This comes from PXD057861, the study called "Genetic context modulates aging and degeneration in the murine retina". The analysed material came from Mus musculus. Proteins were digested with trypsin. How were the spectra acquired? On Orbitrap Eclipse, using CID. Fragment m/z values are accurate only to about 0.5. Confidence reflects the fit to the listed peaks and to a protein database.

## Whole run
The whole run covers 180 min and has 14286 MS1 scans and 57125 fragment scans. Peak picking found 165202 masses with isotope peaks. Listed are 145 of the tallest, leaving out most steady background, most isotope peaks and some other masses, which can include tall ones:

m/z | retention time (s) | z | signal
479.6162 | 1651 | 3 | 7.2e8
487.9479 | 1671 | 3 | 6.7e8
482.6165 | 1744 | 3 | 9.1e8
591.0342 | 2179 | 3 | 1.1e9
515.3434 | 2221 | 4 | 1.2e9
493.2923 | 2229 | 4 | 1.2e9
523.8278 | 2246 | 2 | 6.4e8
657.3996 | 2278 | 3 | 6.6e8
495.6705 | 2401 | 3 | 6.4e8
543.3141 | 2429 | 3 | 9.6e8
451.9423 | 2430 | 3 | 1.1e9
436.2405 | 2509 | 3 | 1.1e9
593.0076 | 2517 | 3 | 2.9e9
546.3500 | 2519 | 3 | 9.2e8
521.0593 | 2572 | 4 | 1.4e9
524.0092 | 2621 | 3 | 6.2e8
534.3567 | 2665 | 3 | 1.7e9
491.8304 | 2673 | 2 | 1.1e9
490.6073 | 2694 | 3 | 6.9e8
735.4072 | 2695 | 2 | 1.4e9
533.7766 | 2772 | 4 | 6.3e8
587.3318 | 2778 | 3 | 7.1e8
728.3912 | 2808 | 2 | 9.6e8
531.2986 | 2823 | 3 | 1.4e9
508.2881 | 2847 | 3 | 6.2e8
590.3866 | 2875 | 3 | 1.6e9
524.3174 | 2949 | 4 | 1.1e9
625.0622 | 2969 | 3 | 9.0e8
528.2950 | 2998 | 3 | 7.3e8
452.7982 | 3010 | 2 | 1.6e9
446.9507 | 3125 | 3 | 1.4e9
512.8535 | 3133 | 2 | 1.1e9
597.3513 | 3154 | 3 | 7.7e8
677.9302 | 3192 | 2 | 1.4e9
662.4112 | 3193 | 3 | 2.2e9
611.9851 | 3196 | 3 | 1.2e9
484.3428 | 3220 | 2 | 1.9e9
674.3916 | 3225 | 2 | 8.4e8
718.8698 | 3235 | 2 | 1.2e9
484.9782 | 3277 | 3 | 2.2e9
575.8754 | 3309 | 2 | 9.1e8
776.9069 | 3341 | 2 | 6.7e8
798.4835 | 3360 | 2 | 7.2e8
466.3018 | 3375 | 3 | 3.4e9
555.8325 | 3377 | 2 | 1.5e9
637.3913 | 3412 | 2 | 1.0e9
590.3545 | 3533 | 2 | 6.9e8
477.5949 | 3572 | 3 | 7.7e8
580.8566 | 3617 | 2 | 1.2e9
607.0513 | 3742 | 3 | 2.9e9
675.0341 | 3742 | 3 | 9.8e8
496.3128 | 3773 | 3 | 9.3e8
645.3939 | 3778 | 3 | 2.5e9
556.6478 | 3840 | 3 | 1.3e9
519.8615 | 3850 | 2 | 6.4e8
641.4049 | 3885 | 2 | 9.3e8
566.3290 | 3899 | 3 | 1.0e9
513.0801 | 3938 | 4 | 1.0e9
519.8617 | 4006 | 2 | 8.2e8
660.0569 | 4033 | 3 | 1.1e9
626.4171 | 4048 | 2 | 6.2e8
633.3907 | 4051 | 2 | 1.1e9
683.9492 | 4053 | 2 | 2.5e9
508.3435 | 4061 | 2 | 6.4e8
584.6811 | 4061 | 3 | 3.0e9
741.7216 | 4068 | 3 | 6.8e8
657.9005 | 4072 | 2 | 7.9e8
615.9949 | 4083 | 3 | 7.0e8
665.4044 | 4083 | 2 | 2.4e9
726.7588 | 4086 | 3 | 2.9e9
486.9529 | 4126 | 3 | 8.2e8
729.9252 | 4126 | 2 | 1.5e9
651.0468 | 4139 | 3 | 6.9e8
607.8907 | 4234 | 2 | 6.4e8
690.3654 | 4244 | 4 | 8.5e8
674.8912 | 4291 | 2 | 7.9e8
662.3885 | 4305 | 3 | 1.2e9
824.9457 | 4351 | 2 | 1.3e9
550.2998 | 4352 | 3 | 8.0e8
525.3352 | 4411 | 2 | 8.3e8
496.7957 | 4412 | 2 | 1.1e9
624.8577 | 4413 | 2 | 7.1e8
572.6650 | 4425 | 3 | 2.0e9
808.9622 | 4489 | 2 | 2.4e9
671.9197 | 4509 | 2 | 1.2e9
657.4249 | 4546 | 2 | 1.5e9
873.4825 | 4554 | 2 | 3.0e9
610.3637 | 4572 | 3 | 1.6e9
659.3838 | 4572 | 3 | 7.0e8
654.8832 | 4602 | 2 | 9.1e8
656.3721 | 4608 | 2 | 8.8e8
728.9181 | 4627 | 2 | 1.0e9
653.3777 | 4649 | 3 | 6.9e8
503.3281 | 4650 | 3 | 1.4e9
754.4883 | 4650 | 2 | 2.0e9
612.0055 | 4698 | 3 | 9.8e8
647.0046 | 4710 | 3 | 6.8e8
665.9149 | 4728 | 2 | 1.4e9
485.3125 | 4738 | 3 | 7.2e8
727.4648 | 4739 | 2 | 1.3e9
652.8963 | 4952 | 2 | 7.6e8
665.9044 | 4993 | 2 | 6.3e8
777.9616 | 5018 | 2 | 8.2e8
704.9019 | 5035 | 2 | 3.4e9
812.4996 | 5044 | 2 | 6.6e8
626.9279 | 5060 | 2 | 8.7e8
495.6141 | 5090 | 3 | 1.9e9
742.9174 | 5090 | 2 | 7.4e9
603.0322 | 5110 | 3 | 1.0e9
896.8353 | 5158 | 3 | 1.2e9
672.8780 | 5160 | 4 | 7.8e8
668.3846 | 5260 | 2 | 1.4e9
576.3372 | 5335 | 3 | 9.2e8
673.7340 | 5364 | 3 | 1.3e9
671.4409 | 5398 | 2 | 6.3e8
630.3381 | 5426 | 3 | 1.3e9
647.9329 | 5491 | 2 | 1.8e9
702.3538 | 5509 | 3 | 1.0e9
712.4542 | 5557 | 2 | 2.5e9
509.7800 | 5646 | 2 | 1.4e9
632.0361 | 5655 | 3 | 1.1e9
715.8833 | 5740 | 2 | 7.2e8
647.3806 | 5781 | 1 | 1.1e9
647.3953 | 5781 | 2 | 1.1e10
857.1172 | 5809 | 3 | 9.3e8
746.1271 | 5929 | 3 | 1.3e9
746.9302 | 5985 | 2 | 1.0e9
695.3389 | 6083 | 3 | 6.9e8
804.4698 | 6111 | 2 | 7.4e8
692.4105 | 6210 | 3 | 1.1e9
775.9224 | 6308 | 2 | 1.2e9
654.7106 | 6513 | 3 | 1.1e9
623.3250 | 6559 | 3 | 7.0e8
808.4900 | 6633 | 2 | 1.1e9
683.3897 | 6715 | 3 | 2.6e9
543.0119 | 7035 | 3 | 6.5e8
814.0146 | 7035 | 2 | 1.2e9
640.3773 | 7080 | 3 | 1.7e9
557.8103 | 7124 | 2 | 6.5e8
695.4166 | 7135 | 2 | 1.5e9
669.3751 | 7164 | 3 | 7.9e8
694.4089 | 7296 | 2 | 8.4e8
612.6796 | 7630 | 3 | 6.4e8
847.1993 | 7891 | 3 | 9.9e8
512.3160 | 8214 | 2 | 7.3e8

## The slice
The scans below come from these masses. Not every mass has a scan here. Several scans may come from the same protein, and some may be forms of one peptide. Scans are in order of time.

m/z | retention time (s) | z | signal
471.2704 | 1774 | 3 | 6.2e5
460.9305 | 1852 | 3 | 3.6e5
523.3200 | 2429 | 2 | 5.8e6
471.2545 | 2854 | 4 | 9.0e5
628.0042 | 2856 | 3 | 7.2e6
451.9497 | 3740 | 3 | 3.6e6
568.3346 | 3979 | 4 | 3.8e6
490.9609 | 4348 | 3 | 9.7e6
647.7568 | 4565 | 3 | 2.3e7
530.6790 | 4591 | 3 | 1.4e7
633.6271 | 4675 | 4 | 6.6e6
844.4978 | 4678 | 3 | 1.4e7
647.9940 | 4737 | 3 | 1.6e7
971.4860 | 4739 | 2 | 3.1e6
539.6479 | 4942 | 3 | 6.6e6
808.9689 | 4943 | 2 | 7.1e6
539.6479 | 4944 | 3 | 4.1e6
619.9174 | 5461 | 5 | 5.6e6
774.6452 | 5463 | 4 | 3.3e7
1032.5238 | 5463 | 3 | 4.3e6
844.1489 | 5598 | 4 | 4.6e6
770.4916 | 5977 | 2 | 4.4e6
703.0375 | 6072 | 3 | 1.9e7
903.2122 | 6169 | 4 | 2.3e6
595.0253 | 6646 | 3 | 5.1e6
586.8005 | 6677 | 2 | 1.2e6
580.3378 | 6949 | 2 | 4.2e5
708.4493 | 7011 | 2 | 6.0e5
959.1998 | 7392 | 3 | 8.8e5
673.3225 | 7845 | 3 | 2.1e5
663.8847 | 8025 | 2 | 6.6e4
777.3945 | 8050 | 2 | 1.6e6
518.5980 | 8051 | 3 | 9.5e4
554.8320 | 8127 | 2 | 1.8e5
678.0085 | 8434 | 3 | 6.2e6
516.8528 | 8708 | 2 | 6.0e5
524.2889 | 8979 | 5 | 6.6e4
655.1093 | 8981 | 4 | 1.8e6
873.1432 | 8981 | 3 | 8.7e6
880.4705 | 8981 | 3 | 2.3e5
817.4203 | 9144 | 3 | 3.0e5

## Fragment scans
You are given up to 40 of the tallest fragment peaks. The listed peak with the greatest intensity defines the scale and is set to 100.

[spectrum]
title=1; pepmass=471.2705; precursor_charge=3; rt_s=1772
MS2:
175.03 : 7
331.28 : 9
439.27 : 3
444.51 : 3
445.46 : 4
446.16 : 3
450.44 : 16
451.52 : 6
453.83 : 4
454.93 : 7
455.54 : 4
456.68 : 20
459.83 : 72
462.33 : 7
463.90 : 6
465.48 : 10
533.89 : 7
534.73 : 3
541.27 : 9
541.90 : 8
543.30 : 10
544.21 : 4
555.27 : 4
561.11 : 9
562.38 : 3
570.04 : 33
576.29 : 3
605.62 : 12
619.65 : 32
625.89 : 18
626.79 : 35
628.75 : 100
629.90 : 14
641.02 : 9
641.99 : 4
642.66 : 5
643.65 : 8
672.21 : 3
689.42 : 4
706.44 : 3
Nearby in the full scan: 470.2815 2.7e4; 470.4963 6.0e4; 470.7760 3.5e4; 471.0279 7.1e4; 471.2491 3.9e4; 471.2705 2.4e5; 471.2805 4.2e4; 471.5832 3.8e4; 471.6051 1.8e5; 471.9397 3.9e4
Proposed peptides:
1. [TMTpro]-RVYQTEGVR (0.99)
From: Solute carrier family 25 member 33 (Slc25a33, Q3TZX3)
Fragment ions: 175.03 y1, 331.28 y3, 465.48 precursor-H2O³⁺, 541.27 b6²⁺, 561.11 y5, 570.04 b7²⁺, 619.65 b8²⁺, 689.42 y6

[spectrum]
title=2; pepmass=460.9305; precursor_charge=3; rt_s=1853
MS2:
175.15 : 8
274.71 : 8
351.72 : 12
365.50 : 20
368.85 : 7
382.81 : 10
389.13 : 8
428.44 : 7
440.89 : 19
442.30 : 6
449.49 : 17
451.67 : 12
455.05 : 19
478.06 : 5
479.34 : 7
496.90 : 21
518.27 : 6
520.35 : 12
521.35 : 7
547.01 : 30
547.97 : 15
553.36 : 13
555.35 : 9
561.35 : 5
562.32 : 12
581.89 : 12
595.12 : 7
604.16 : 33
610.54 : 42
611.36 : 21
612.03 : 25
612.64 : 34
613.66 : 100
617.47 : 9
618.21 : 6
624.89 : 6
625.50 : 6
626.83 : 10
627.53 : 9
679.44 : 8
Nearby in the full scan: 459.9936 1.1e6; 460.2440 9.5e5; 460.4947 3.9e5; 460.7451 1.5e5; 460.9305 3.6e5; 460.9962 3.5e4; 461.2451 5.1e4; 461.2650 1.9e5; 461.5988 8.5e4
Proposed peptides:
1. [TMTpro]-SRSEVELTR (0.99)
From: GMP reductase 2 (Gmpr2, Q99L27)
Fragment ions: 175.15 y1, 274.71 b2²⁺, 382.81 b4²⁺, 389.13 y3, 455.05 precursor-H2O³⁺, 496.90 b6²⁺, 518.27 y4, 520.35 a2, 553.36 b7²⁺, 604.16 b8²⁺, 617.47 y5 or b3-H2O, 618.21 b3-NH3

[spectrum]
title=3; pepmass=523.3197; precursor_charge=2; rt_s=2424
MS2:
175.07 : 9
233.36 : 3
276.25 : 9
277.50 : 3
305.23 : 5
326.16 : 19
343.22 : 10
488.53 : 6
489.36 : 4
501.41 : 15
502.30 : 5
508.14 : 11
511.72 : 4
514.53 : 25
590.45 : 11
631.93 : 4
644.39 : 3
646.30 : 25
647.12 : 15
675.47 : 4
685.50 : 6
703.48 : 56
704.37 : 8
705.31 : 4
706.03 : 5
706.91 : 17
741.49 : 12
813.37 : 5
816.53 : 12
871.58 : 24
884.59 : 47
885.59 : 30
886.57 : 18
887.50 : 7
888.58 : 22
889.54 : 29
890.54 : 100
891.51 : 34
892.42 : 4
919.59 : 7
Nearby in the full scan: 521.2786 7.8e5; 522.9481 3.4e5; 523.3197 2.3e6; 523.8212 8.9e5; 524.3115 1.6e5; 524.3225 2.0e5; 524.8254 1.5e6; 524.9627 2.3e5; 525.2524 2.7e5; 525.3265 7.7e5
Proposed peptides:
1. [TMTpro]-PSTLPAR (0.95)
From: Microtubule-associated protein 4 (Map4, P27546) (or a close relative)
Fragment ions: 175.07 y1, 326.16 y3-NH3, 343.22 y3, 489.36 b2, 514.53 precursor-H2O²⁺, 590.45 b3, 644.39 y6, 675.47 a4, 685.50 b4-H2O, 703.48 b4, 704.37 b4 isotope, 871.58 b6

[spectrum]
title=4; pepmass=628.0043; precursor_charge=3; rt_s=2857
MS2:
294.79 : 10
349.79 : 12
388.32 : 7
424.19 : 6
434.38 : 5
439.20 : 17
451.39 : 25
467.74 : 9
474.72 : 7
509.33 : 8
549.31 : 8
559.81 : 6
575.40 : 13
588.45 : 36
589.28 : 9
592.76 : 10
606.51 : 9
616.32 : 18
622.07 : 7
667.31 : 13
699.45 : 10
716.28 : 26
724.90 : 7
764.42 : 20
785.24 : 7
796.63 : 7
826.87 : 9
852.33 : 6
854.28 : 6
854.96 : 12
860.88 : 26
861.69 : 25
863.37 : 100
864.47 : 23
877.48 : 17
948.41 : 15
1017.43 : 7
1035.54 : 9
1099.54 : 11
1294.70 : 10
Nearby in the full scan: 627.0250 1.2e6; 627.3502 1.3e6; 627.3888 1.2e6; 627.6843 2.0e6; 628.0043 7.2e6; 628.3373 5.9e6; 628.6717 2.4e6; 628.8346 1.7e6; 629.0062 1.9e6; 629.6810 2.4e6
Proposed peptides:
1. [TMTpro]-EDSQLASMQHK[TMTpro] (0.99)
From: Microtubule-associated protein 4 (Map4, P27546)
Fragment ions: 294.79 y2²⁺, 424.19 y4²⁺, 439.20 b5²⁺, 451.39 y1, 467.74 y5²⁺, 474.72 b6²⁺, 509.33 b7-H2O²⁺, 549.31 b2, 559.81 y7²⁺, 588.45 y2, 589.28 y2 isotope, 622.07 precursor-H2O³⁺, 667.31 y9²⁺, 699.45 y3-NH3, 724.90 y10²⁺, 764.42 b4, 877.48 b5, 948.41 b6, 1035.54 b7, 1294.70 b9

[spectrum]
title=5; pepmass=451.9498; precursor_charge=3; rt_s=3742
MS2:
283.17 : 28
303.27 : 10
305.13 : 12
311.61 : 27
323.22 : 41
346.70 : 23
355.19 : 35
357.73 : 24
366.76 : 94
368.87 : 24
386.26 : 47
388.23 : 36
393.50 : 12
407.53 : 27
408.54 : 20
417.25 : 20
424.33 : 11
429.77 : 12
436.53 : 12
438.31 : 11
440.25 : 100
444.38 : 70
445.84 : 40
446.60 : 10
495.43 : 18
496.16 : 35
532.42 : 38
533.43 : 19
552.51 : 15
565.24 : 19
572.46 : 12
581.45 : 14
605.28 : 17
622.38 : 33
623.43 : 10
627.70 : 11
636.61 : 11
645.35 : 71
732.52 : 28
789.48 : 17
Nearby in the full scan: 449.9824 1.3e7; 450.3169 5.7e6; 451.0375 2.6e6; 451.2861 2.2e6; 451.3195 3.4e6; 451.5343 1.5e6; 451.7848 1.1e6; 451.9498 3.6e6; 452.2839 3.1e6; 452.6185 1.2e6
Proposed peptides:
1. [TMTpro]-LNLSGNK[TMTpro] (0.90)
From: Acidic leucine-rich nuclear phosphoprotein 32 family member A (Anp32a, O35381) (or a close relative)
Fragment ions: 355.19 y4²⁺, 366.76 b4²⁺, 386.26 b5-H2O²⁺, 532.42 b2, 565.24 y2, 622.38 y3, 623.43 y3 isotope, 645.35 b3, 732.52 b4, 789.48 b5

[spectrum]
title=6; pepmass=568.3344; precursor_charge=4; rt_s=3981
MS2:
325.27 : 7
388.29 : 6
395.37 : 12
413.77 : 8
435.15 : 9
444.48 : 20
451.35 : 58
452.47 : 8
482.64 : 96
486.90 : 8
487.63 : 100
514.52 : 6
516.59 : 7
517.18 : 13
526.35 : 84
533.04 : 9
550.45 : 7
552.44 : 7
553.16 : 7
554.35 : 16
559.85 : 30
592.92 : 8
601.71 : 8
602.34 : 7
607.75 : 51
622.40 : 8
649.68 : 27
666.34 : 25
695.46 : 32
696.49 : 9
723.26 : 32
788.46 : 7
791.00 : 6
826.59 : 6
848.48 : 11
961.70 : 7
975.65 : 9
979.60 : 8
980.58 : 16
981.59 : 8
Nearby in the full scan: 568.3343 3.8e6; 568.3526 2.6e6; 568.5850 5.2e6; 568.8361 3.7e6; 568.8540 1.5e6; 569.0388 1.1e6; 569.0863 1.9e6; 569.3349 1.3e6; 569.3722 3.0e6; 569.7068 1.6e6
Proposed peptides:
1. [TMTpro]-HVK[TMTpro]PLFNMEDK[TMTpro] (0.98)
From: Bleomycin hydrolase (Blmh, Q8R016)
Fragment ions: 395.37 b5³⁺, 413.77 y4²⁺, 444.48 b6³⁺, 451.35 y1, 452.47 y1 isotope, 482.64 b7³⁺, 487.63 b3²⁺, 526.35 b8³⁺, 607.75 b10³⁺, 649.68 y8²⁺, 666.34 b6²⁺, 695.46 y3, 696.49 y3 isotope, 723.26 b7²⁺, 788.46 b8²⁺, 826.59 y4

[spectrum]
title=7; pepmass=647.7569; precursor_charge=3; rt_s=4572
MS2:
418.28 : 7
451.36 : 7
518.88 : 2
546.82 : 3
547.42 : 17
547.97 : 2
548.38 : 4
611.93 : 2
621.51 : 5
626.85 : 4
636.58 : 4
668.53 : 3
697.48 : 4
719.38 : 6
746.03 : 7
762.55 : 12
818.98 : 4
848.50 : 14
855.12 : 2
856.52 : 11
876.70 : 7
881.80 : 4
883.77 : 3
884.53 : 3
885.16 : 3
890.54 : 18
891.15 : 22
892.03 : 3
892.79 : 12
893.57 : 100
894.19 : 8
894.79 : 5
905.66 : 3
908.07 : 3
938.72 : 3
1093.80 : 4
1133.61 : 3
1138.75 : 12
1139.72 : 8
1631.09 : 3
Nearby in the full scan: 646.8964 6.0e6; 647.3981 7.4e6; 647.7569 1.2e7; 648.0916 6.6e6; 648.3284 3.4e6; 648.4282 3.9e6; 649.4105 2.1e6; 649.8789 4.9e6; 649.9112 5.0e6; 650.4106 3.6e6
Proposed peptides:
1. [TMTpro]-LSTIEPLK[TMTpro]K[TMTpro] (0.99)
From: Acidic leucine-rich nuclear phosphoprotein 32 family member A (Anp32a, O35381)
Fragment ions: 418.28 b1, 451.36 y1, 547.42 y4²⁺, 611.93 y5²⁺, 668.53 y6²⁺, 719.38 b4, 746.03 b8²⁺, 762.55 y8²⁺, 848.50 b5, 1093.80 y4

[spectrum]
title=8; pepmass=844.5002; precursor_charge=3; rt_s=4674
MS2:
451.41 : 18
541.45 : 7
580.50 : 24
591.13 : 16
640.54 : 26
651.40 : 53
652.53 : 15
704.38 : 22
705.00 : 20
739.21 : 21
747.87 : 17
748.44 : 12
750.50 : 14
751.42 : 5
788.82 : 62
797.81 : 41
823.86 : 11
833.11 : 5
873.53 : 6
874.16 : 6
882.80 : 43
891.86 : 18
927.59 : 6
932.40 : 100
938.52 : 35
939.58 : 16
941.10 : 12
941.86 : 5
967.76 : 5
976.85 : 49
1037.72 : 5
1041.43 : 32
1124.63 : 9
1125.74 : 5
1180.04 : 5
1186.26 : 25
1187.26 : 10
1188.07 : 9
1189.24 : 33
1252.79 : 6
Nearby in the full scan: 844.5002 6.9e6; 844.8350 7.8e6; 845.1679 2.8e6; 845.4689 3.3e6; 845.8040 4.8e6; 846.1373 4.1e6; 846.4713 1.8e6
Proposed peptides:
1. [TMTpro]-TK[TMTpro]ENVVQSVTSVAEK[TMTpro] (0.99)
From: Gamma-synuclein (Sncg, Q9Z0F7)
Fragment ions: 451.41 y1, 541.45 b4²⁺, 580.50 y2, 591.13 b5²⁺, 640.54 b6²⁺, 651.40 y3, 652.53 y3 isotope, 704.38 b7²⁺, 739.21 b8-H2O²⁺, 747.87 b8²⁺, 750.50 y4, 751.42 y4 isotope, 797.81 b9²⁺, 882.80 b11-H2O²⁺, 891.86 b11²⁺, 938.52 y6, 941.10 b12²⁺, 976.85 b13²⁺, 1037.72 y7, 1041.43 b14²⁺, 1124.63 y8, 1125.74 y8 isotope, 1252.79 y9

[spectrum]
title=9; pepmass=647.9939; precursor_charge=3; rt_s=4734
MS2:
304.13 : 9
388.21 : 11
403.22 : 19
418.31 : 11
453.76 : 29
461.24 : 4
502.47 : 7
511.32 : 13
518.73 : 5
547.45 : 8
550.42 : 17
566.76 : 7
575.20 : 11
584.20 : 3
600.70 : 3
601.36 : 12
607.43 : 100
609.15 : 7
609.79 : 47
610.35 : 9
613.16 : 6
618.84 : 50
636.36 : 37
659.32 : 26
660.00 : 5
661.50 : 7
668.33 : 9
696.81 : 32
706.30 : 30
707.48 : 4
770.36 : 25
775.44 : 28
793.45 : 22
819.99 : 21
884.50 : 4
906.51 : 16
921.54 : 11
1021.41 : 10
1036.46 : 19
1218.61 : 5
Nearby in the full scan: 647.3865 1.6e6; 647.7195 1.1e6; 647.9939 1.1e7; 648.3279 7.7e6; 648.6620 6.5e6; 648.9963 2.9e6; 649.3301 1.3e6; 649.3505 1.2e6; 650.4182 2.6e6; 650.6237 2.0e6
Proposed peptides:
1. [TMTpro]-IENNMDQSVGFVER (0.99)
From: Isoform 3B of Syntaxin-3 (Stx3, Q64704-2) (or a close relative)
Fragment ions: 304.13 y2, 388.21 y7-H2O²⁺ or b4²⁺, 403.22 y3, 418.31 b1, 453.76 b5²⁺, 461.24 y8²⁺, 511.32 b6²⁺, 518.73 y9²⁺, 547.45 b2, 550.42 y4, 575.20 b7²⁺ or y10-H2O²⁺, 584.20 y10²⁺, 607.43 y5, 609.79 b8-H2O²⁺, 618.84 b8²⁺, 659.32 b9-H2O²⁺, 661.50 b3, 668.33 b9²⁺, 696.81 b10²⁺, 706.30 y6, 707.48 y6 isotope, 770.36 b11²⁺, 775.44 b4, 793.45 y7, 819.99 b12²⁺, 884.50 b13²⁺, 906.51 b5, 921.54 y8, 1021.41 b6, 1036.46 y9, 1218.61 b8-H2O

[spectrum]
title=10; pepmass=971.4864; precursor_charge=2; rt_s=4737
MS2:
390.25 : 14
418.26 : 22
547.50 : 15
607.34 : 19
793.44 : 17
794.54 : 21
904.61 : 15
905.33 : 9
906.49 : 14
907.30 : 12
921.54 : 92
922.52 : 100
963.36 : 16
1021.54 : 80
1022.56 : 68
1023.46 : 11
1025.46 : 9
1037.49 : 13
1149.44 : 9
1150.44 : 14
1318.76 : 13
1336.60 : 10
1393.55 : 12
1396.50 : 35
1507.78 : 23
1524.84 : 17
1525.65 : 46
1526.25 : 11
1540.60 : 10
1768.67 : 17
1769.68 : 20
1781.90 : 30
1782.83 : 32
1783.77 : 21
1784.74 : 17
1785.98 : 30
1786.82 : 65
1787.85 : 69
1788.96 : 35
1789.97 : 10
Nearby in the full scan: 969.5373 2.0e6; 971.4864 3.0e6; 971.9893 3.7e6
The same neutral mass as scan 9, at another charge and at about the same time. Recurring here: that scan's b1, b2, b5, b6, y5, y7 and y8.
Proposed peptides:
1. [TMTpro]-IENNMDQSVGFVER (0.90)
From: Isoform 3B of Syntaxin-3 (Stx3, Q64704-2) (or a close relative)
Fragment ions: 390.25 a1, 418.26 b1, 547.50 b2, 607.34 y5, 793.44 y7, 906.49 b5, 921.54 y8, 1021.54 b6, 1149.44 b7, 1318.76 b9-NH3, 1507.78 y13-NH3, 1524.84 y13

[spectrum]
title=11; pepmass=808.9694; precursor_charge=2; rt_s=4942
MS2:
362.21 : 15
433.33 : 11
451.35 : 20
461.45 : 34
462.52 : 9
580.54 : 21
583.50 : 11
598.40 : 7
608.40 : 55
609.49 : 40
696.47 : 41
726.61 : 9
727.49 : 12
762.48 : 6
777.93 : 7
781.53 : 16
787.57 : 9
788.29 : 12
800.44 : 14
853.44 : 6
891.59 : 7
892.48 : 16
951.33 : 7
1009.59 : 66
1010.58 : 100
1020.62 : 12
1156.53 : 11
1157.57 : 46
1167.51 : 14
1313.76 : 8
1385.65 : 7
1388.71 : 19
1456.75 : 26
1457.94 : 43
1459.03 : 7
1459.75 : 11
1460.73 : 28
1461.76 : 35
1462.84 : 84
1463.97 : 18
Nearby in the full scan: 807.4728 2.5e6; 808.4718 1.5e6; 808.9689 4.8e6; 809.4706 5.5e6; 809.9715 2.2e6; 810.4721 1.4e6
Proposed peptides:
1. [TMTpro]-GVFPGEQFK[TMTpro] (0.99)
From: 1-acyl-sn-glycerol-3-phosphate acyltransferase gamma (Agpat3, Q9D517)
Fragment ions: 362.21 b1, 433.33 a2 or y1-H2O, 451.35 y1, 461.45 b2, 462.52 b2 isotope, 580.54 a3 or y2-H2O, 598.40 y2, 608.40 b3, 726.61 y3, 762.48 b5, 891.59 b6, 1009.59 y6, 1156.53 y7

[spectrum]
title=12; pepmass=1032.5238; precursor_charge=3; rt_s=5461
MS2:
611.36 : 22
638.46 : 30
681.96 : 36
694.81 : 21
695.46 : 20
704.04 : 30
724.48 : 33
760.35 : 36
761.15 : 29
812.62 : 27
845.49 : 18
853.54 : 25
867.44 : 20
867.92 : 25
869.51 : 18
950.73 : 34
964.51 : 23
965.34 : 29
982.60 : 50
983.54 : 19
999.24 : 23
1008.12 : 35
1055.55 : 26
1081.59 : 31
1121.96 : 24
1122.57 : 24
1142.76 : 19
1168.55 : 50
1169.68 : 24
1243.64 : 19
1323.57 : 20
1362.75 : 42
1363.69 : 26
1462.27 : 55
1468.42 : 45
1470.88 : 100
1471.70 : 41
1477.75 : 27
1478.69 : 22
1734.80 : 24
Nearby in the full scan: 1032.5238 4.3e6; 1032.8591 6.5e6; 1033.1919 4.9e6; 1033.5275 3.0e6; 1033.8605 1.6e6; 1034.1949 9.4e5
Proposed peptides:
1. [TMTpro]-C[Carbamidomethyl]EAFGWHTIIVDGHSVEELC[Carbamidomethyl]K[TMTpro] (0.99)
From: Transketolase (Tkt, P40142)
Fragment ions: 611.36 y2, 681.96 y9²⁺, 704.04 b9²⁺, 724.48 y3, 760.35 b10²⁺, 845.49 y12²⁺, 853.54 y4, 867.92 b12²⁺, 869.51 b5, 964.51 b14²⁺ or y5-H2O, 982.60 y5, 983.54 y5 isotope, 999.24 b15-H2O²⁺, 1008.12 b15²⁺, 1055.55 b6, 1081.59 y6, 1121.96 b17²⁺, 1142.76 y17²⁺, 1168.55 y7, 1169.68 y7 isotope, 1323.57 b20²⁺, 1362.75 y9, 1363.69 y9 isotope, 1477.75 y10, 1478.69 y10 isotope

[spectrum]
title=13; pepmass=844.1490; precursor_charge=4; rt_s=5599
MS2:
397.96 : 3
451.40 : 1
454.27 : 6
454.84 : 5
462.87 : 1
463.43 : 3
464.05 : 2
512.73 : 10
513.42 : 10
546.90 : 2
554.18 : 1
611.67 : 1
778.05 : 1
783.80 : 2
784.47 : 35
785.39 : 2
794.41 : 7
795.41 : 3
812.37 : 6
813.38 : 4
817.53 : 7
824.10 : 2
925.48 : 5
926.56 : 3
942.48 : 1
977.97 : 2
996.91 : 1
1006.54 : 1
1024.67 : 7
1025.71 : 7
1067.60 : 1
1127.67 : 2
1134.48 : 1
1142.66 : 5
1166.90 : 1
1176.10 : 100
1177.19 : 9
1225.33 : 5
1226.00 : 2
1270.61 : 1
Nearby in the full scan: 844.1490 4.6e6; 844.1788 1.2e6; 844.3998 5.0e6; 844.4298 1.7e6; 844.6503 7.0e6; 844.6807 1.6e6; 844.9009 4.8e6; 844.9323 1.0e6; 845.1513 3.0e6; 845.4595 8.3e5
Proposed peptides:
1. [TMTpro]-YDGATIVPGDQGADYQHFIQQC[Carbamidomethyl]TDDVR (0.60)
From: Coactosin-like protein (Cotl1, Q9CQI6), if the peptide is right
Fragment ions: 463.43 b6²⁺, 512.73 b7²⁺, 784.47 y20³⁺ or a5, 794.41 b5-H2O, 795.41 b5-H2O isotope, 812.37 b5, 813.38 b5 isotope, 925.48 b6, 926.56 b6 isotope, 1024.67 b7, 1225.33 y21²⁺

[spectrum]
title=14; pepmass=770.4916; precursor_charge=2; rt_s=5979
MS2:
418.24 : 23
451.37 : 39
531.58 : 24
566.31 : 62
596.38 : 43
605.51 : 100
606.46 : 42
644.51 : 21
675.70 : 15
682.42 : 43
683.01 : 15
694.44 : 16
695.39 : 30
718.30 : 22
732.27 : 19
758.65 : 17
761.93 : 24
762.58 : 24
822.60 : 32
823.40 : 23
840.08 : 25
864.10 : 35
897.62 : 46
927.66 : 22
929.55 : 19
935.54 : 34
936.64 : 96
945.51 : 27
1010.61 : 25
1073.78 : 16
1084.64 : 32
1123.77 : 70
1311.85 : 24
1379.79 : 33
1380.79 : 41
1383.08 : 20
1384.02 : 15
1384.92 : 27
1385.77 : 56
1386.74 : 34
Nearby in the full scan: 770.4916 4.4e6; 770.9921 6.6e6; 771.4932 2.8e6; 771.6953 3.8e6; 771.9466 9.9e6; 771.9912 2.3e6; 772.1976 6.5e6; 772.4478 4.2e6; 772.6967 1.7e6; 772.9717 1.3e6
Proposed peptides:
1. [TMTpro]-YLLQLPGK[TMTpro] (0.90)
From: Geranylgeranyl pyrophosphate synthase (Ggps1, Q9WTN0)
Fragment ions: 451.37 y1, 605.51 y3, 606.46 y3 isotope, 694.44 b3, 718.30 y4, 822.60 b4, 935.54 b5

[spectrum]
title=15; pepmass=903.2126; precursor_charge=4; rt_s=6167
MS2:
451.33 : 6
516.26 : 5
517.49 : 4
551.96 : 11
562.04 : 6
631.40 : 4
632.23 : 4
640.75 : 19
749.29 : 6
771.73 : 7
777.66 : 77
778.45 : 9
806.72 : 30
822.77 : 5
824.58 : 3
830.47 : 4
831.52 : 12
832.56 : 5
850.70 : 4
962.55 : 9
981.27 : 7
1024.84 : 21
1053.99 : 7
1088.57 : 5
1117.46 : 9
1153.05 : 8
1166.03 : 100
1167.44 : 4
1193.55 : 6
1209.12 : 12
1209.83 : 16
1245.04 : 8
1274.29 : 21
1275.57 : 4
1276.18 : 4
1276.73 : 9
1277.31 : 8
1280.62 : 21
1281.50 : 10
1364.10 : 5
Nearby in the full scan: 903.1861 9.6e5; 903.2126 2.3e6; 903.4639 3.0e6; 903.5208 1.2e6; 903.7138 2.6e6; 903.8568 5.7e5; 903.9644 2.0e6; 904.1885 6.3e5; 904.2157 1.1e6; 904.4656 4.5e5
Proposed peptides:
1. [TMTpro]-YYAEMC[Carbamidomethyl]ASPGQSDTTFLEEELK[TMTpro]K[TMTpro] (0.99)
From: Glucose 1,6-bisphosphate synthase (Pgm2l1, Q8CAA7)
Fragment ions: 451.33 y1, 631.40 b2, 640.75 b8²⁺, 777.66 y15³⁺, 806.72 y16³⁺, 822.77 y8²⁺, 831.52 b4, 832.56 b4 isotope, 962.55 b5, 981.27 y11²⁺, 1024.84 y12²⁺, 1088.57 y13²⁺, 1117.46 y14²⁺, 1166.03 y15²⁺, 1193.55 b7, 1209.12 y16²⁺, 1245.04 y17²⁺, 1280.62 b8, 1281.50 b8 isotope, 1364.10 b21²⁺

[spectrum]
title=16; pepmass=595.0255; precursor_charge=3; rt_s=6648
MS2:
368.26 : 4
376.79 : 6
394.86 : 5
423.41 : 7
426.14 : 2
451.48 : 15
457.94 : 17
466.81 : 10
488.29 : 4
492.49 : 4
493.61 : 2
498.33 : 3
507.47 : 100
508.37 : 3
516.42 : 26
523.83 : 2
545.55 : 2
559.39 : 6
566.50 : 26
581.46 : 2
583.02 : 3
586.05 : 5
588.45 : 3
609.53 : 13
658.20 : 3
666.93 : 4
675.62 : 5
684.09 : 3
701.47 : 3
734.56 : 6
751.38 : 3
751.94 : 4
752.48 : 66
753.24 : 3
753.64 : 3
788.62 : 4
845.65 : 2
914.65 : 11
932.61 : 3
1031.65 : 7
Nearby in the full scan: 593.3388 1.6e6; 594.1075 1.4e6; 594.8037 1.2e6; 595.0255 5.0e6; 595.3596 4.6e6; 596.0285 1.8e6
Proposed peptides:
1. [TMTpro]-VSLALGSVWDK[TMTpro] (0.99)
From: Glucosidase II alpha-subunit (Q9R1N7)
Fragment ions: 394.86 b5²⁺, 423.41 b6²⁺, 451.48 y1, 457.94 b7-H2O²⁺, 466.81 b7²⁺, 498.33 y6²⁺, 507.47 b8-H2O²⁺, 516.42 b8²⁺, 566.50 y2, 609.53 b9²⁺, 666.93 b10²⁺, 675.62 b4, 734.56 y3-H2O, 752.48 y3, 788.62 b5, 845.65 b6, 914.65 b7-H2O, 932.61 b7, 1031.65 b8

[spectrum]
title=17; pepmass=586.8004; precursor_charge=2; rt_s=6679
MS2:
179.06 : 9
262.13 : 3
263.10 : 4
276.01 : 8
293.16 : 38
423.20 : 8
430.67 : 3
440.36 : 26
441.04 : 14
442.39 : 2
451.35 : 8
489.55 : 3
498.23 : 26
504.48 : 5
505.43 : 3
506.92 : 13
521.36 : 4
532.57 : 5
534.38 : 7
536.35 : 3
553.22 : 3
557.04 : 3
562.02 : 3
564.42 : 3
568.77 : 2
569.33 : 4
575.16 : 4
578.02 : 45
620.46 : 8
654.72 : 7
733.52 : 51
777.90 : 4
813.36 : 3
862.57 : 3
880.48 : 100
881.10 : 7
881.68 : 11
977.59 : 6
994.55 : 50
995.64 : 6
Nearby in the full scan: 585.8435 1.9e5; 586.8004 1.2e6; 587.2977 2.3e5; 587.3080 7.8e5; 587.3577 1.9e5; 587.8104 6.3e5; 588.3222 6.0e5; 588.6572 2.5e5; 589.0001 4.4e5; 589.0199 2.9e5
Proposed peptides:
1. [TMTpro]-SLDLFNC[Carbamidomethyl] (0.99)
From: Acidic leucine-rich nuclear phosphoprotein 32 family member A (Anp32a, O35381) (or a close relative)
Fragment ions: 179.06 y1, 293.16 y2, 423.20 y3-NH3, 440.36 y3, 505.43 b2, 536.35 y4-NH3, 553.22 y4, 578.02 precursor-H2O²⁺, 620.46 b3, 733.52 b4, 862.57 b5-H2O, 880.48 b5, 977.59 b6-NH3, 994.55 b6, 995.64 b6 isotope

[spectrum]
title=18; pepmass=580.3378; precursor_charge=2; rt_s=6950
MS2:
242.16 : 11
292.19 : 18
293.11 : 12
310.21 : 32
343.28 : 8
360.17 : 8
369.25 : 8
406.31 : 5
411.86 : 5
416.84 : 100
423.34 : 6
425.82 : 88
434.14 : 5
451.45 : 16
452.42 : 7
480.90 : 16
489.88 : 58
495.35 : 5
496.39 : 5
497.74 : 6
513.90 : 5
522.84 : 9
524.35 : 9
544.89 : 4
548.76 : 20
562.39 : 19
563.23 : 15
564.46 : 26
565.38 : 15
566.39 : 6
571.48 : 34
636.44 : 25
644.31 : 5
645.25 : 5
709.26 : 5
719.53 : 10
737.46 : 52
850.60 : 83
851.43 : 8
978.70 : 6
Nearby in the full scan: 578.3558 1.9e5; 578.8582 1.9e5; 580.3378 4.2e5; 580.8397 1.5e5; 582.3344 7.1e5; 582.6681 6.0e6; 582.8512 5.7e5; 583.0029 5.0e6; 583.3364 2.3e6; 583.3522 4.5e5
Proposed peptides:
1. [TMTpro]-FIATLQY (0.99)
From: Prolyl endopeptidase (Prep, Q9QUR6)
Fragment ions: 292.19 y2-H2O, 310.21 y2, 406.31 y3-NH3, 423.34 y3, 524.35 y4, 565.38 b2, 566.39 b2 isotope, 571.48 precursor-H2O²⁺, 636.44 b3, 719.53 b4-H2O, 737.46 b4, 850.60 b5, 851.43 b5 isotope, 978.70 b6

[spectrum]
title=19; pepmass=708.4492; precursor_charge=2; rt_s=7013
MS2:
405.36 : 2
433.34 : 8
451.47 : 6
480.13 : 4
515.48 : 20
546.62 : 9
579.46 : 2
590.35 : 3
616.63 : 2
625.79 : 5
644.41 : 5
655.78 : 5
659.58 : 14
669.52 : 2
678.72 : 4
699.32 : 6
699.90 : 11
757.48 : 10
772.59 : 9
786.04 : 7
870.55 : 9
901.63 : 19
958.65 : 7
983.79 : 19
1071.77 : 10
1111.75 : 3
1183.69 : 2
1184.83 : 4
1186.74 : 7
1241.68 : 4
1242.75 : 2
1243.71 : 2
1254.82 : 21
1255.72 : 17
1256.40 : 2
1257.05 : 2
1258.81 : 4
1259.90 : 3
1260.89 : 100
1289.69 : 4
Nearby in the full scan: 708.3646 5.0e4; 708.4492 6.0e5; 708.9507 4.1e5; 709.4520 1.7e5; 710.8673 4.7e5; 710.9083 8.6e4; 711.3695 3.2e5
Proposed peptides:
1. [TMTpro]-QLILEGLLGR (0.99)
From: Protein deacetylase HDAC6 (Hdac6, Q9Z2V5)
Fragment ions: 405.36 a1, 433.34 b1, 515.48 y5, 644.41 y6, 659.58 b3, 757.48 y7, 772.59 b4, 870.55 y8, 901.63 b5, 958.65 b6, 983.79 y9, 1071.77 b7, 1184.83 b8

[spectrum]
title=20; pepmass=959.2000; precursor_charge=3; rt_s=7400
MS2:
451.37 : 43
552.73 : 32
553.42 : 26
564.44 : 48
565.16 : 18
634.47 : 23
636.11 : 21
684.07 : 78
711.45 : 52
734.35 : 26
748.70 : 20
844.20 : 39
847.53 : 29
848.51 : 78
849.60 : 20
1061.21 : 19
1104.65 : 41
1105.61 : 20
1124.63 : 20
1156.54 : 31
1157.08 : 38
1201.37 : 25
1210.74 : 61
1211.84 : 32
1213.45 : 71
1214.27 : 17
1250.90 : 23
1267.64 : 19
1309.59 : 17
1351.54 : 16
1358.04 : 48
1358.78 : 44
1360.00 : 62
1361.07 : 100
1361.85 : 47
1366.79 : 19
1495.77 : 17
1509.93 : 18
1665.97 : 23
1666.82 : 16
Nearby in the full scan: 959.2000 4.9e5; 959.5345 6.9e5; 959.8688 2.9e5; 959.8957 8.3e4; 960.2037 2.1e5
Proposed peptides:
1. [TMTpro]-AVTTGLQEYVEAVSFQHFIK[TMTpro] (0.99)
From: Translin-associated protein X (Tsnax, Q9QZE7)
Fragment ions: 451.37 y1, 564.44 y2, 634.47 y13³⁺ or b9²⁺, 684.07 b10²⁺, 711.45 y3, 734.35 b5, 748.70 b11²⁺, 847.53 b6, 848.51 y4, 849.60 y4 isotope, 1104.65 b8, 1105.61 b8 isotope, 1157.08 b18²⁺, 1201.37 y18²⁺, 1210.74 y7, 1211.84 y7 isotope, 1213.45 b19²⁺, 1250.90 y19²⁺, 1267.64 b9, 1309.59 y8, 1366.79 b10, 1495.77 b11, 1509.93 y10, 1665.97 b13, 1666.82 b13 isotope

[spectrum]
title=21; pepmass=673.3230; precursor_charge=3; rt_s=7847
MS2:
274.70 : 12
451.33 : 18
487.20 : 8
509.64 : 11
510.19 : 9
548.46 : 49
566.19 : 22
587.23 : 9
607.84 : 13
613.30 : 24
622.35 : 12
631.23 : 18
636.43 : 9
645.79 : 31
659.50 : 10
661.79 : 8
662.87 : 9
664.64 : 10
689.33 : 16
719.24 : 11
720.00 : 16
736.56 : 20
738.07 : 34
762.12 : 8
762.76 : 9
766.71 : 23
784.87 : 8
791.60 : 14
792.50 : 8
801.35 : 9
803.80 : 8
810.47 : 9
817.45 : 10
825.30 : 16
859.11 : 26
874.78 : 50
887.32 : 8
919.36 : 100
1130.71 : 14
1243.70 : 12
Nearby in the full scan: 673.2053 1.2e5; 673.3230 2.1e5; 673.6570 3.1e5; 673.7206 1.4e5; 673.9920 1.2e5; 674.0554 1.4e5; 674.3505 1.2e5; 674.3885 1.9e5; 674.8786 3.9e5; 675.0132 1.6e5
Proposed peptides:
1. [TMTpro]-YC[Carbamidomethyl]VQYLEDVGSFAY (0.60)
From: Geranylgeranyl pyrophosphate synthase (Ggps1, Q9WTN0), if the peptide is right
Fragment ions: 487.20 y4, 631.23 b7²⁺, 738.07 b9²⁺, 766.71 b10²⁺, 874.78 b12-H2O²⁺, 887.32 y8, 919.36 b13²⁺

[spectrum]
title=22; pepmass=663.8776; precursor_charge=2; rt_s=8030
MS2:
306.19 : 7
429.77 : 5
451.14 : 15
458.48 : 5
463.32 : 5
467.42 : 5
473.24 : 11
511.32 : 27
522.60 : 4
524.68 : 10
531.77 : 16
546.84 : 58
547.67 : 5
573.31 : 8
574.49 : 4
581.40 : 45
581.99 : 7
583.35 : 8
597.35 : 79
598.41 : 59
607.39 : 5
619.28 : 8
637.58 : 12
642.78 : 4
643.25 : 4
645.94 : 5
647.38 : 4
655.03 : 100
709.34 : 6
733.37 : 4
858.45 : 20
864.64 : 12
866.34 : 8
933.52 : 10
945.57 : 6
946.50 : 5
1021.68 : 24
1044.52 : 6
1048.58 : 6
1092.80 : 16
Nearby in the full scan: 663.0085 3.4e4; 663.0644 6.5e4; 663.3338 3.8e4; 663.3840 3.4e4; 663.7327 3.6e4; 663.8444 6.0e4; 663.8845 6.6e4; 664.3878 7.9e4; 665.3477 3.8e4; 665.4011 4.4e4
Proposed peptides:
1. [TMTpro]-IVDILYATD (0.99)
From: Microtubule-associated protein RP/EB family member 1 (Mapre1, Q61166)
Fragment ions: 306.19 y3, 451.14 y4-H2O, 655.03 precursor-H2O²⁺, 858.45 b5, 1021.68 b6, 1092.80 b7

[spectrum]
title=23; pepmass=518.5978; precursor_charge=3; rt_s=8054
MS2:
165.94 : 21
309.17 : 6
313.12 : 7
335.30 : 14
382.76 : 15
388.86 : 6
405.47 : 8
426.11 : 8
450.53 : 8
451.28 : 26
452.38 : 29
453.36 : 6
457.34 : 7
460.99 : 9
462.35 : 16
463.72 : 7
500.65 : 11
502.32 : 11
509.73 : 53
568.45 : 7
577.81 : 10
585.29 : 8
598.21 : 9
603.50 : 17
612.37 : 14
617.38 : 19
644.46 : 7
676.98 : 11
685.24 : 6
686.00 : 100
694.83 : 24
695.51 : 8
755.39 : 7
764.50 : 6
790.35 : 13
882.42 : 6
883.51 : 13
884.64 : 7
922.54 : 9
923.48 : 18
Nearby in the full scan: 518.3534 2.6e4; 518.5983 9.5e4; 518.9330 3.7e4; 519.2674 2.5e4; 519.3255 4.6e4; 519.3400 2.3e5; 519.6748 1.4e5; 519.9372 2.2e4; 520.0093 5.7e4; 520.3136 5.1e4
Proposed peptides:
1. [TMTpro]-LAGAFSSDTSFF (0.90)
From: Rab3 GTPase-activating protein catalytic subunit (Rab3gap1, Q80UJ7)
Fragment ions: 165.94 y1, 313.12 y2, 382.76 b5²⁺, 426.11 b6²⁺, 460.99 b7-H2O²⁺, 577.81 b9²⁺, 598.21 y5-H2O, 612.37 b10-H2O²⁺, 617.38 b4, 685.24 y6-H2O, 686.00 b11-H2O²⁺, 694.83 b11²⁺, 764.50 b5, 790.35 y7

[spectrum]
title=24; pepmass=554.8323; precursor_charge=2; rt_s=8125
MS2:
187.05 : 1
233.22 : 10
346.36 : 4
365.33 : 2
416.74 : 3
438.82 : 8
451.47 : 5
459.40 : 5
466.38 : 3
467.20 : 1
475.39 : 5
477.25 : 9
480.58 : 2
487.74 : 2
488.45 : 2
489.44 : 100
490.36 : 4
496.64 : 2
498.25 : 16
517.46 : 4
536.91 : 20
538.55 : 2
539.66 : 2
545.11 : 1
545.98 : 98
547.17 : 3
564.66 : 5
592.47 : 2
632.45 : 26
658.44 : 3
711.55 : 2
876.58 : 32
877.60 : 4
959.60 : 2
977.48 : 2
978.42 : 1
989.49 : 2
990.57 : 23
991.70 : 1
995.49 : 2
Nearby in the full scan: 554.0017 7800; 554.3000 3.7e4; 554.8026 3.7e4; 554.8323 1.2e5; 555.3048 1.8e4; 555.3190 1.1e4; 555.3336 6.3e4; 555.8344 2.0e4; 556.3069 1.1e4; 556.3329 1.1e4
Proposed peptides:
1. [TMTpro]-VLDPFTI (0.95)
From: Transketolase (Tkt, P40142)
Fragment ions: 233.22 y2, 459.40 y4-H2O, 477.25 y4, 489.44 a2, 517.46 b2, 545.98 precursor-H2O²⁺, 592.47 y5, 632.45 b3, 711.55 b4-H2O, 876.58 b5, 877.60 b5 isotope, 959.60 b6-H2O, 977.48 b6, 978.42 b6 isotope

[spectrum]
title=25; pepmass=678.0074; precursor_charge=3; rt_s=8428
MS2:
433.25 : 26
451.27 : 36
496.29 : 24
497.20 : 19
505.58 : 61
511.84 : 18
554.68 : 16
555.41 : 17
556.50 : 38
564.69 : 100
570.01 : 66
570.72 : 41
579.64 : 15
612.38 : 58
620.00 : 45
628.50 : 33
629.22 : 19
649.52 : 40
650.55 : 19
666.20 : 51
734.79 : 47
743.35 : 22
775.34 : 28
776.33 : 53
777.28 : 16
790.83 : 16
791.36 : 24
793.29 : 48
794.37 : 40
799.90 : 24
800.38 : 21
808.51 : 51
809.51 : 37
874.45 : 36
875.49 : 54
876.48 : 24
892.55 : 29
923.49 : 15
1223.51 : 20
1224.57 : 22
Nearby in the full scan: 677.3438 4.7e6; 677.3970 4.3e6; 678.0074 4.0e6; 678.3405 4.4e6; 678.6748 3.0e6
Proposed peptides: unidentified

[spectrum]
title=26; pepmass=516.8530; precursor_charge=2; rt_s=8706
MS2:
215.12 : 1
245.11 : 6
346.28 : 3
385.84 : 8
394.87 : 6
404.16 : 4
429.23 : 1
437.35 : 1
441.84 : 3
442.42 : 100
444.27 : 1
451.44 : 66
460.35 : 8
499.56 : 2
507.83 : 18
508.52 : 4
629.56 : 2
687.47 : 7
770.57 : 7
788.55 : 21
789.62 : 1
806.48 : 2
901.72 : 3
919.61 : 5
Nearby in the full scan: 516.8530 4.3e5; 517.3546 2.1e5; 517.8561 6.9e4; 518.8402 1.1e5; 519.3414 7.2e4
Proposed peptides:
1. [TMTpro]-VLGLTLL (0.98)
From: Lactoylglutathione lyase (Glo1, Q9CPU0) (or a close relative)
Fragment ions: 245.11 y2, 346.28 y3, 404.16 b1, 499.56 b2-H2O, 507.83 precursor-H2O²⁺, 629.56 y6, 687.47 b4, 770.57 b5-H2O, 788.55 b5, 789.62 b5 isotope, 901.72 b6

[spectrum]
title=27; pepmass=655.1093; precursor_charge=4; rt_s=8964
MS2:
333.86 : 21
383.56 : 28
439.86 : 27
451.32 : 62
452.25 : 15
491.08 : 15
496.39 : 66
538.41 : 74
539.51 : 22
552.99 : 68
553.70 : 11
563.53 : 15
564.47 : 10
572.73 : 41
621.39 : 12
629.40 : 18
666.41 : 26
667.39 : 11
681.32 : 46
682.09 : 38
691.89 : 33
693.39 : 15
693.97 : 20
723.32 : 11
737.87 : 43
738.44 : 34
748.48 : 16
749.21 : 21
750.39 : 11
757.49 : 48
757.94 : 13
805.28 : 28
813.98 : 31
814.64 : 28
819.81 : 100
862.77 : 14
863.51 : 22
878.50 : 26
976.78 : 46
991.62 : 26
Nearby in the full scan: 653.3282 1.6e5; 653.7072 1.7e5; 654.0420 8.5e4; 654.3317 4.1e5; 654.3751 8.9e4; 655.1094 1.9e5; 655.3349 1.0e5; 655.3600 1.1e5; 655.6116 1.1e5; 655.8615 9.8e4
Proposed peptides:
1. [TMTpro]-NMAEQIIQEIYSQVQSK[TMTpro] (0.99)
From: Transketolase (Tkt, P40142)
Fragment ions: 333.86 y3²⁺, 383.56 y4²⁺, 451.32 y1, 452.25 y1 isotope, 491.08 y6²⁺, 538.41 y2, 539.51 y2 isotope, 621.39 b3, 666.41 y3, 667.39 y3 isotope, 681.32 b9²⁺, 693.39 y9²⁺, 737.87 b10²⁺, 748.48 y4-NH3 or y10-H2O²⁺, 757.49 y10²⁺, 813.98 y11²⁺, 819.81 b11²⁺, 878.50 b5, 976.78 b14²⁺, 991.62 b6

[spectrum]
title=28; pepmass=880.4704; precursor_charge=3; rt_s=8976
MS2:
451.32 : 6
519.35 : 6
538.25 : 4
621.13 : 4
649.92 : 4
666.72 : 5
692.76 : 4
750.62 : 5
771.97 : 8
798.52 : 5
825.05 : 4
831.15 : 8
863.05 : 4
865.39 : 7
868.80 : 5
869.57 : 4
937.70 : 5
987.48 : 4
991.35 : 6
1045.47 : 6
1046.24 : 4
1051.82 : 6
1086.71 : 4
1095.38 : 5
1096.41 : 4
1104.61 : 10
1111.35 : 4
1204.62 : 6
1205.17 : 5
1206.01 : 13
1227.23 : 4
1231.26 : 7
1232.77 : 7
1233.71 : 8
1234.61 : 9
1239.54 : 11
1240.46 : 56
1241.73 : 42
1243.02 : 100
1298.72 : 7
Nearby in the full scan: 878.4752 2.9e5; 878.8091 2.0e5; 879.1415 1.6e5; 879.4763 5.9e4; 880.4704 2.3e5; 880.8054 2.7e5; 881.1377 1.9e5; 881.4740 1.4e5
Proposed peptides:
1. [TMTpro]-NMAEQIIQEIYSQVQSK[TMTpro] + a sodium ion in place of a proton (+21.982 Da) (site open) (0.40)
From: Transketolase (Tkt, P40142), if the peptide is right
Fragment ions: 451.32 y1, 538.25 y2, 825.05 y11²⁺, 987.48 b14²⁺, 991.35 b6, 1045.47 y15²⁺, 1104.61 b7, 1111.35 y16²⁺, 1232.77 b8, 1239.54 y8-NH3

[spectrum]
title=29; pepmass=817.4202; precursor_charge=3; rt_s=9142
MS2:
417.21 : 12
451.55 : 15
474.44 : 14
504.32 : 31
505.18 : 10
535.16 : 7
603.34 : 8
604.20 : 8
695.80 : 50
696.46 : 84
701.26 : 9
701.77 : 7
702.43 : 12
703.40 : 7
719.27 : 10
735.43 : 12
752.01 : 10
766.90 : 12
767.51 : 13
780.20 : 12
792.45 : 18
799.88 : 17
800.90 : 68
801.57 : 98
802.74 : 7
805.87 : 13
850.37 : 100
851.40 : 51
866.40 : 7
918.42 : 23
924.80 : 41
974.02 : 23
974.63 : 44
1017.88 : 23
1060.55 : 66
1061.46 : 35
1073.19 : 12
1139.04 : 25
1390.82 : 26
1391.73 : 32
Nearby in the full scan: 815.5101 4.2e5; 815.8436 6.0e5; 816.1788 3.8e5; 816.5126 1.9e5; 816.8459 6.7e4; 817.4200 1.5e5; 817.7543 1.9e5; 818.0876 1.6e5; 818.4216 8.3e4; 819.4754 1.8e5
Proposed peptides:
1. [TMTpro]-DDPSMPLPFDLTDVVSELR (0.99)
From: Alpha-ketoglutarate-dependent dioxygenase FTO (Fto, Q8BGW1)
Fragment ions: 417.21 y3, 474.44 b6²⁺, 504.32 y4, 505.18 y4 isotope, 535.16 b2, 603.34 y5, 695.80 y12²⁺, 701.26 b10-H2O²⁺ or b4-H2O, 702.43 y6, 703.40 y6 isotope, 719.27 b4, 766.90 b11²⁺, 800.90 y14²⁺, 850.37 b5, 851.40 b5 isotope, 918.42 y8, 924.80 b14²⁺, 974.02 b15²⁺, 1017.88 b16²⁺, 1060.55 b7, 1061.46 b7 isotope, 1073.19 b17-H2O²⁺, 1139.04 b18²⁺, 1390.82 y12

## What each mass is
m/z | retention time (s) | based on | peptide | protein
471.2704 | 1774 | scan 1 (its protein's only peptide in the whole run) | [TMTpro]-RVYQTEGVR | Slc25a33 (rests on one peptide)
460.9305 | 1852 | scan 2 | [TMTpro]-SRSEVELTR | Gmpr2
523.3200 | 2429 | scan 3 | [TMTpro]-PSTLPAR | Map4 (or a close relative)
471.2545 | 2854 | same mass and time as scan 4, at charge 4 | [TMTpro]-EDSQLASMQHK[TMTpro] | Map4
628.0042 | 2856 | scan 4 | [TMTpro]-EDSQLASMQHK[TMTpro] | Map4
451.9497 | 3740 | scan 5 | [TMTpro]-LNLSGNK[TMTpro] | Anp32a (or a close relative)
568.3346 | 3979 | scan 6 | [TMTpro]-HVK[TMTpro]PLFNMEDK[TMTpro] | Blmh
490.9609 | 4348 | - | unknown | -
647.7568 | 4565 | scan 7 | [TMTpro]-LSTIEPLK[TMTpro]K[TMTpro] | Anp32a
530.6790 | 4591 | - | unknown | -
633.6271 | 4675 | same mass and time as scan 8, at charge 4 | [TMTpro]-TK[TMTpro]ENVVQSVTSVAEK[TMTpro] | Sncg
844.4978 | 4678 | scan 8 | [TMTpro]-TK[TMTpro]ENVVQSVTSVAEK[TMTpro] | Sncg
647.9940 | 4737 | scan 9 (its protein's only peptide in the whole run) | [TMTpro]-IENNMDQSVGFVER | Stx3 (or a close relative) (rests on one peptide)
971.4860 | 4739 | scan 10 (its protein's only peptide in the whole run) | [TMTpro]-IENNMDQSVGFVER | Stx3 (or a close relative) (rests on one peptide)
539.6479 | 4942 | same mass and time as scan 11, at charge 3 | [TMTpro]-GVFPGEQFK[TMTpro] | Agpat3
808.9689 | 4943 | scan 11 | [TMTpro]-GVFPGEQFK[TMTpro] | Agpat3
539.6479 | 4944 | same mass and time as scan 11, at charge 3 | [TMTpro]-GVFPGEQFK[TMTpro] | Agpat3
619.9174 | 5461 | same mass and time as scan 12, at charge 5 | [TMTpro]-C[Carbamidomethyl]EAFGWHTIIVDGHSVEELC[Carbamidomethyl]K[TMTpro] | Tkt
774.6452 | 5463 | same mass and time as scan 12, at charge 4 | [TMTpro]-C[Carbamidomethyl]EAFGWHTIIVDGHSVEELC[Carbamidomethyl]K[TMTpro] | Tkt
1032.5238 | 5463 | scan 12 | [TMTpro]-C[Carbamidomethyl]EAFGWHTIIVDGHSVEELC[Carbamidomethyl]K[TMTpro] | Tkt
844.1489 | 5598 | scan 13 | [TMTpro]-YDGATIVPGDQGADYQHFIQQC[Carbamidomethyl]TDDVR (uncertain) | Cotl1, if the peptide is right
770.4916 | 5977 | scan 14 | [TMTpro]-YLLQLPGK[TMTpro] | Ggps1
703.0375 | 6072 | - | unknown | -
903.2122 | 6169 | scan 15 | [TMTpro]-YYAEMC[Carbamidomethyl]ASPGQSDTTFLEEELK[TMTpro]K[TMTpro] | Pgm2l1
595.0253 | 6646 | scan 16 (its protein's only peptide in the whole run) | [TMTpro]-VSLALGSVWDK[TMTpro] | Glucosidase II alpha-subunit (Q9R1N7) (rests on one peptide)
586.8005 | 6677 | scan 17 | [TMTpro]-SLDLFNC[Carbamidomethyl] | Anp32a (or a close relative)
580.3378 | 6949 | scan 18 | [TMTpro]-FIATLQY | Prep
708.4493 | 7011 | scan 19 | [TMTpro]-QLILEGLLGR | Hdac6
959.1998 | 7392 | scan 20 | [TMTpro]-AVTTGLQEYVEAVSFQHFIK[TMTpro] | Tsnax
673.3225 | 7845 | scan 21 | [TMTpro]-YC[Carbamidomethyl]VQYLEDVGSFAY (uncertain) | Ggps1, if the peptide is right
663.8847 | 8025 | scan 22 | [TMTpro]-IVDILYATD | Mapre1
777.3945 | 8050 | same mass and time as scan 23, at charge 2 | [TMTpro]-LAGAFSSDTSFF | Rab3gap1
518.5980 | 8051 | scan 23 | [TMTpro]-LAGAFSSDTSFF | Rab3gap1
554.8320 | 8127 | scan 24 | [TMTpro]-VLDPFTI | Tkt
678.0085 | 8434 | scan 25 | unknown | -
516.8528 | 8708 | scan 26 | [TMTpro]-VLGLTLL | Glo1 (or a close relative)
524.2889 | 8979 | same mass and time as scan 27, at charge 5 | [TMTpro]-NMAEQIIQEIYSQVQSK[TMTpro] | Tkt
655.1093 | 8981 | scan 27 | [TMTpro]-NMAEQIIQEIYSQVQSK[TMTpro] | Tkt
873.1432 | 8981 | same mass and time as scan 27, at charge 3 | [TMTpro]-NMAEQIIQEIYSQVQSK[TMTpro] | Tkt
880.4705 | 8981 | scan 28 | [TMTpro]-NMAEQIIQEIYSQVQSK[TMTpro] and a sodium ion in place of a proton (+21.982 Da), position not fixed by the fragments (only a guess) | Tkt, if the peptide is right
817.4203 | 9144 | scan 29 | [TMTpro]-DDPSMPLPFDLTDVVSELR | Fto

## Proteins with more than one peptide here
- Scans 3 and 4: 2 peptides of Microtubule-associated protein 4 (Map4, P27546). These scans cover residues 577-587 and 736-742 of its 1125 residues. 1 of the peptides could also come from a close relative.
- Scans 5, 7 and 17: 3 peptides of Acidic leucine-rich nuclear phosphoprotein 32 family member A (Anp32a, O35381). These scans cover residues 93-99, 103-111 and 117-123 of its 247 residues. 2 of the peptides could also come from a close relative.
- Scans 12, 24 and 27: 3 peptides of Transketolase (Tkt, P40142). These scans cover residues 206-226, 265-281 and 531-537 of its 623 residues. Scan 28 may belong here too.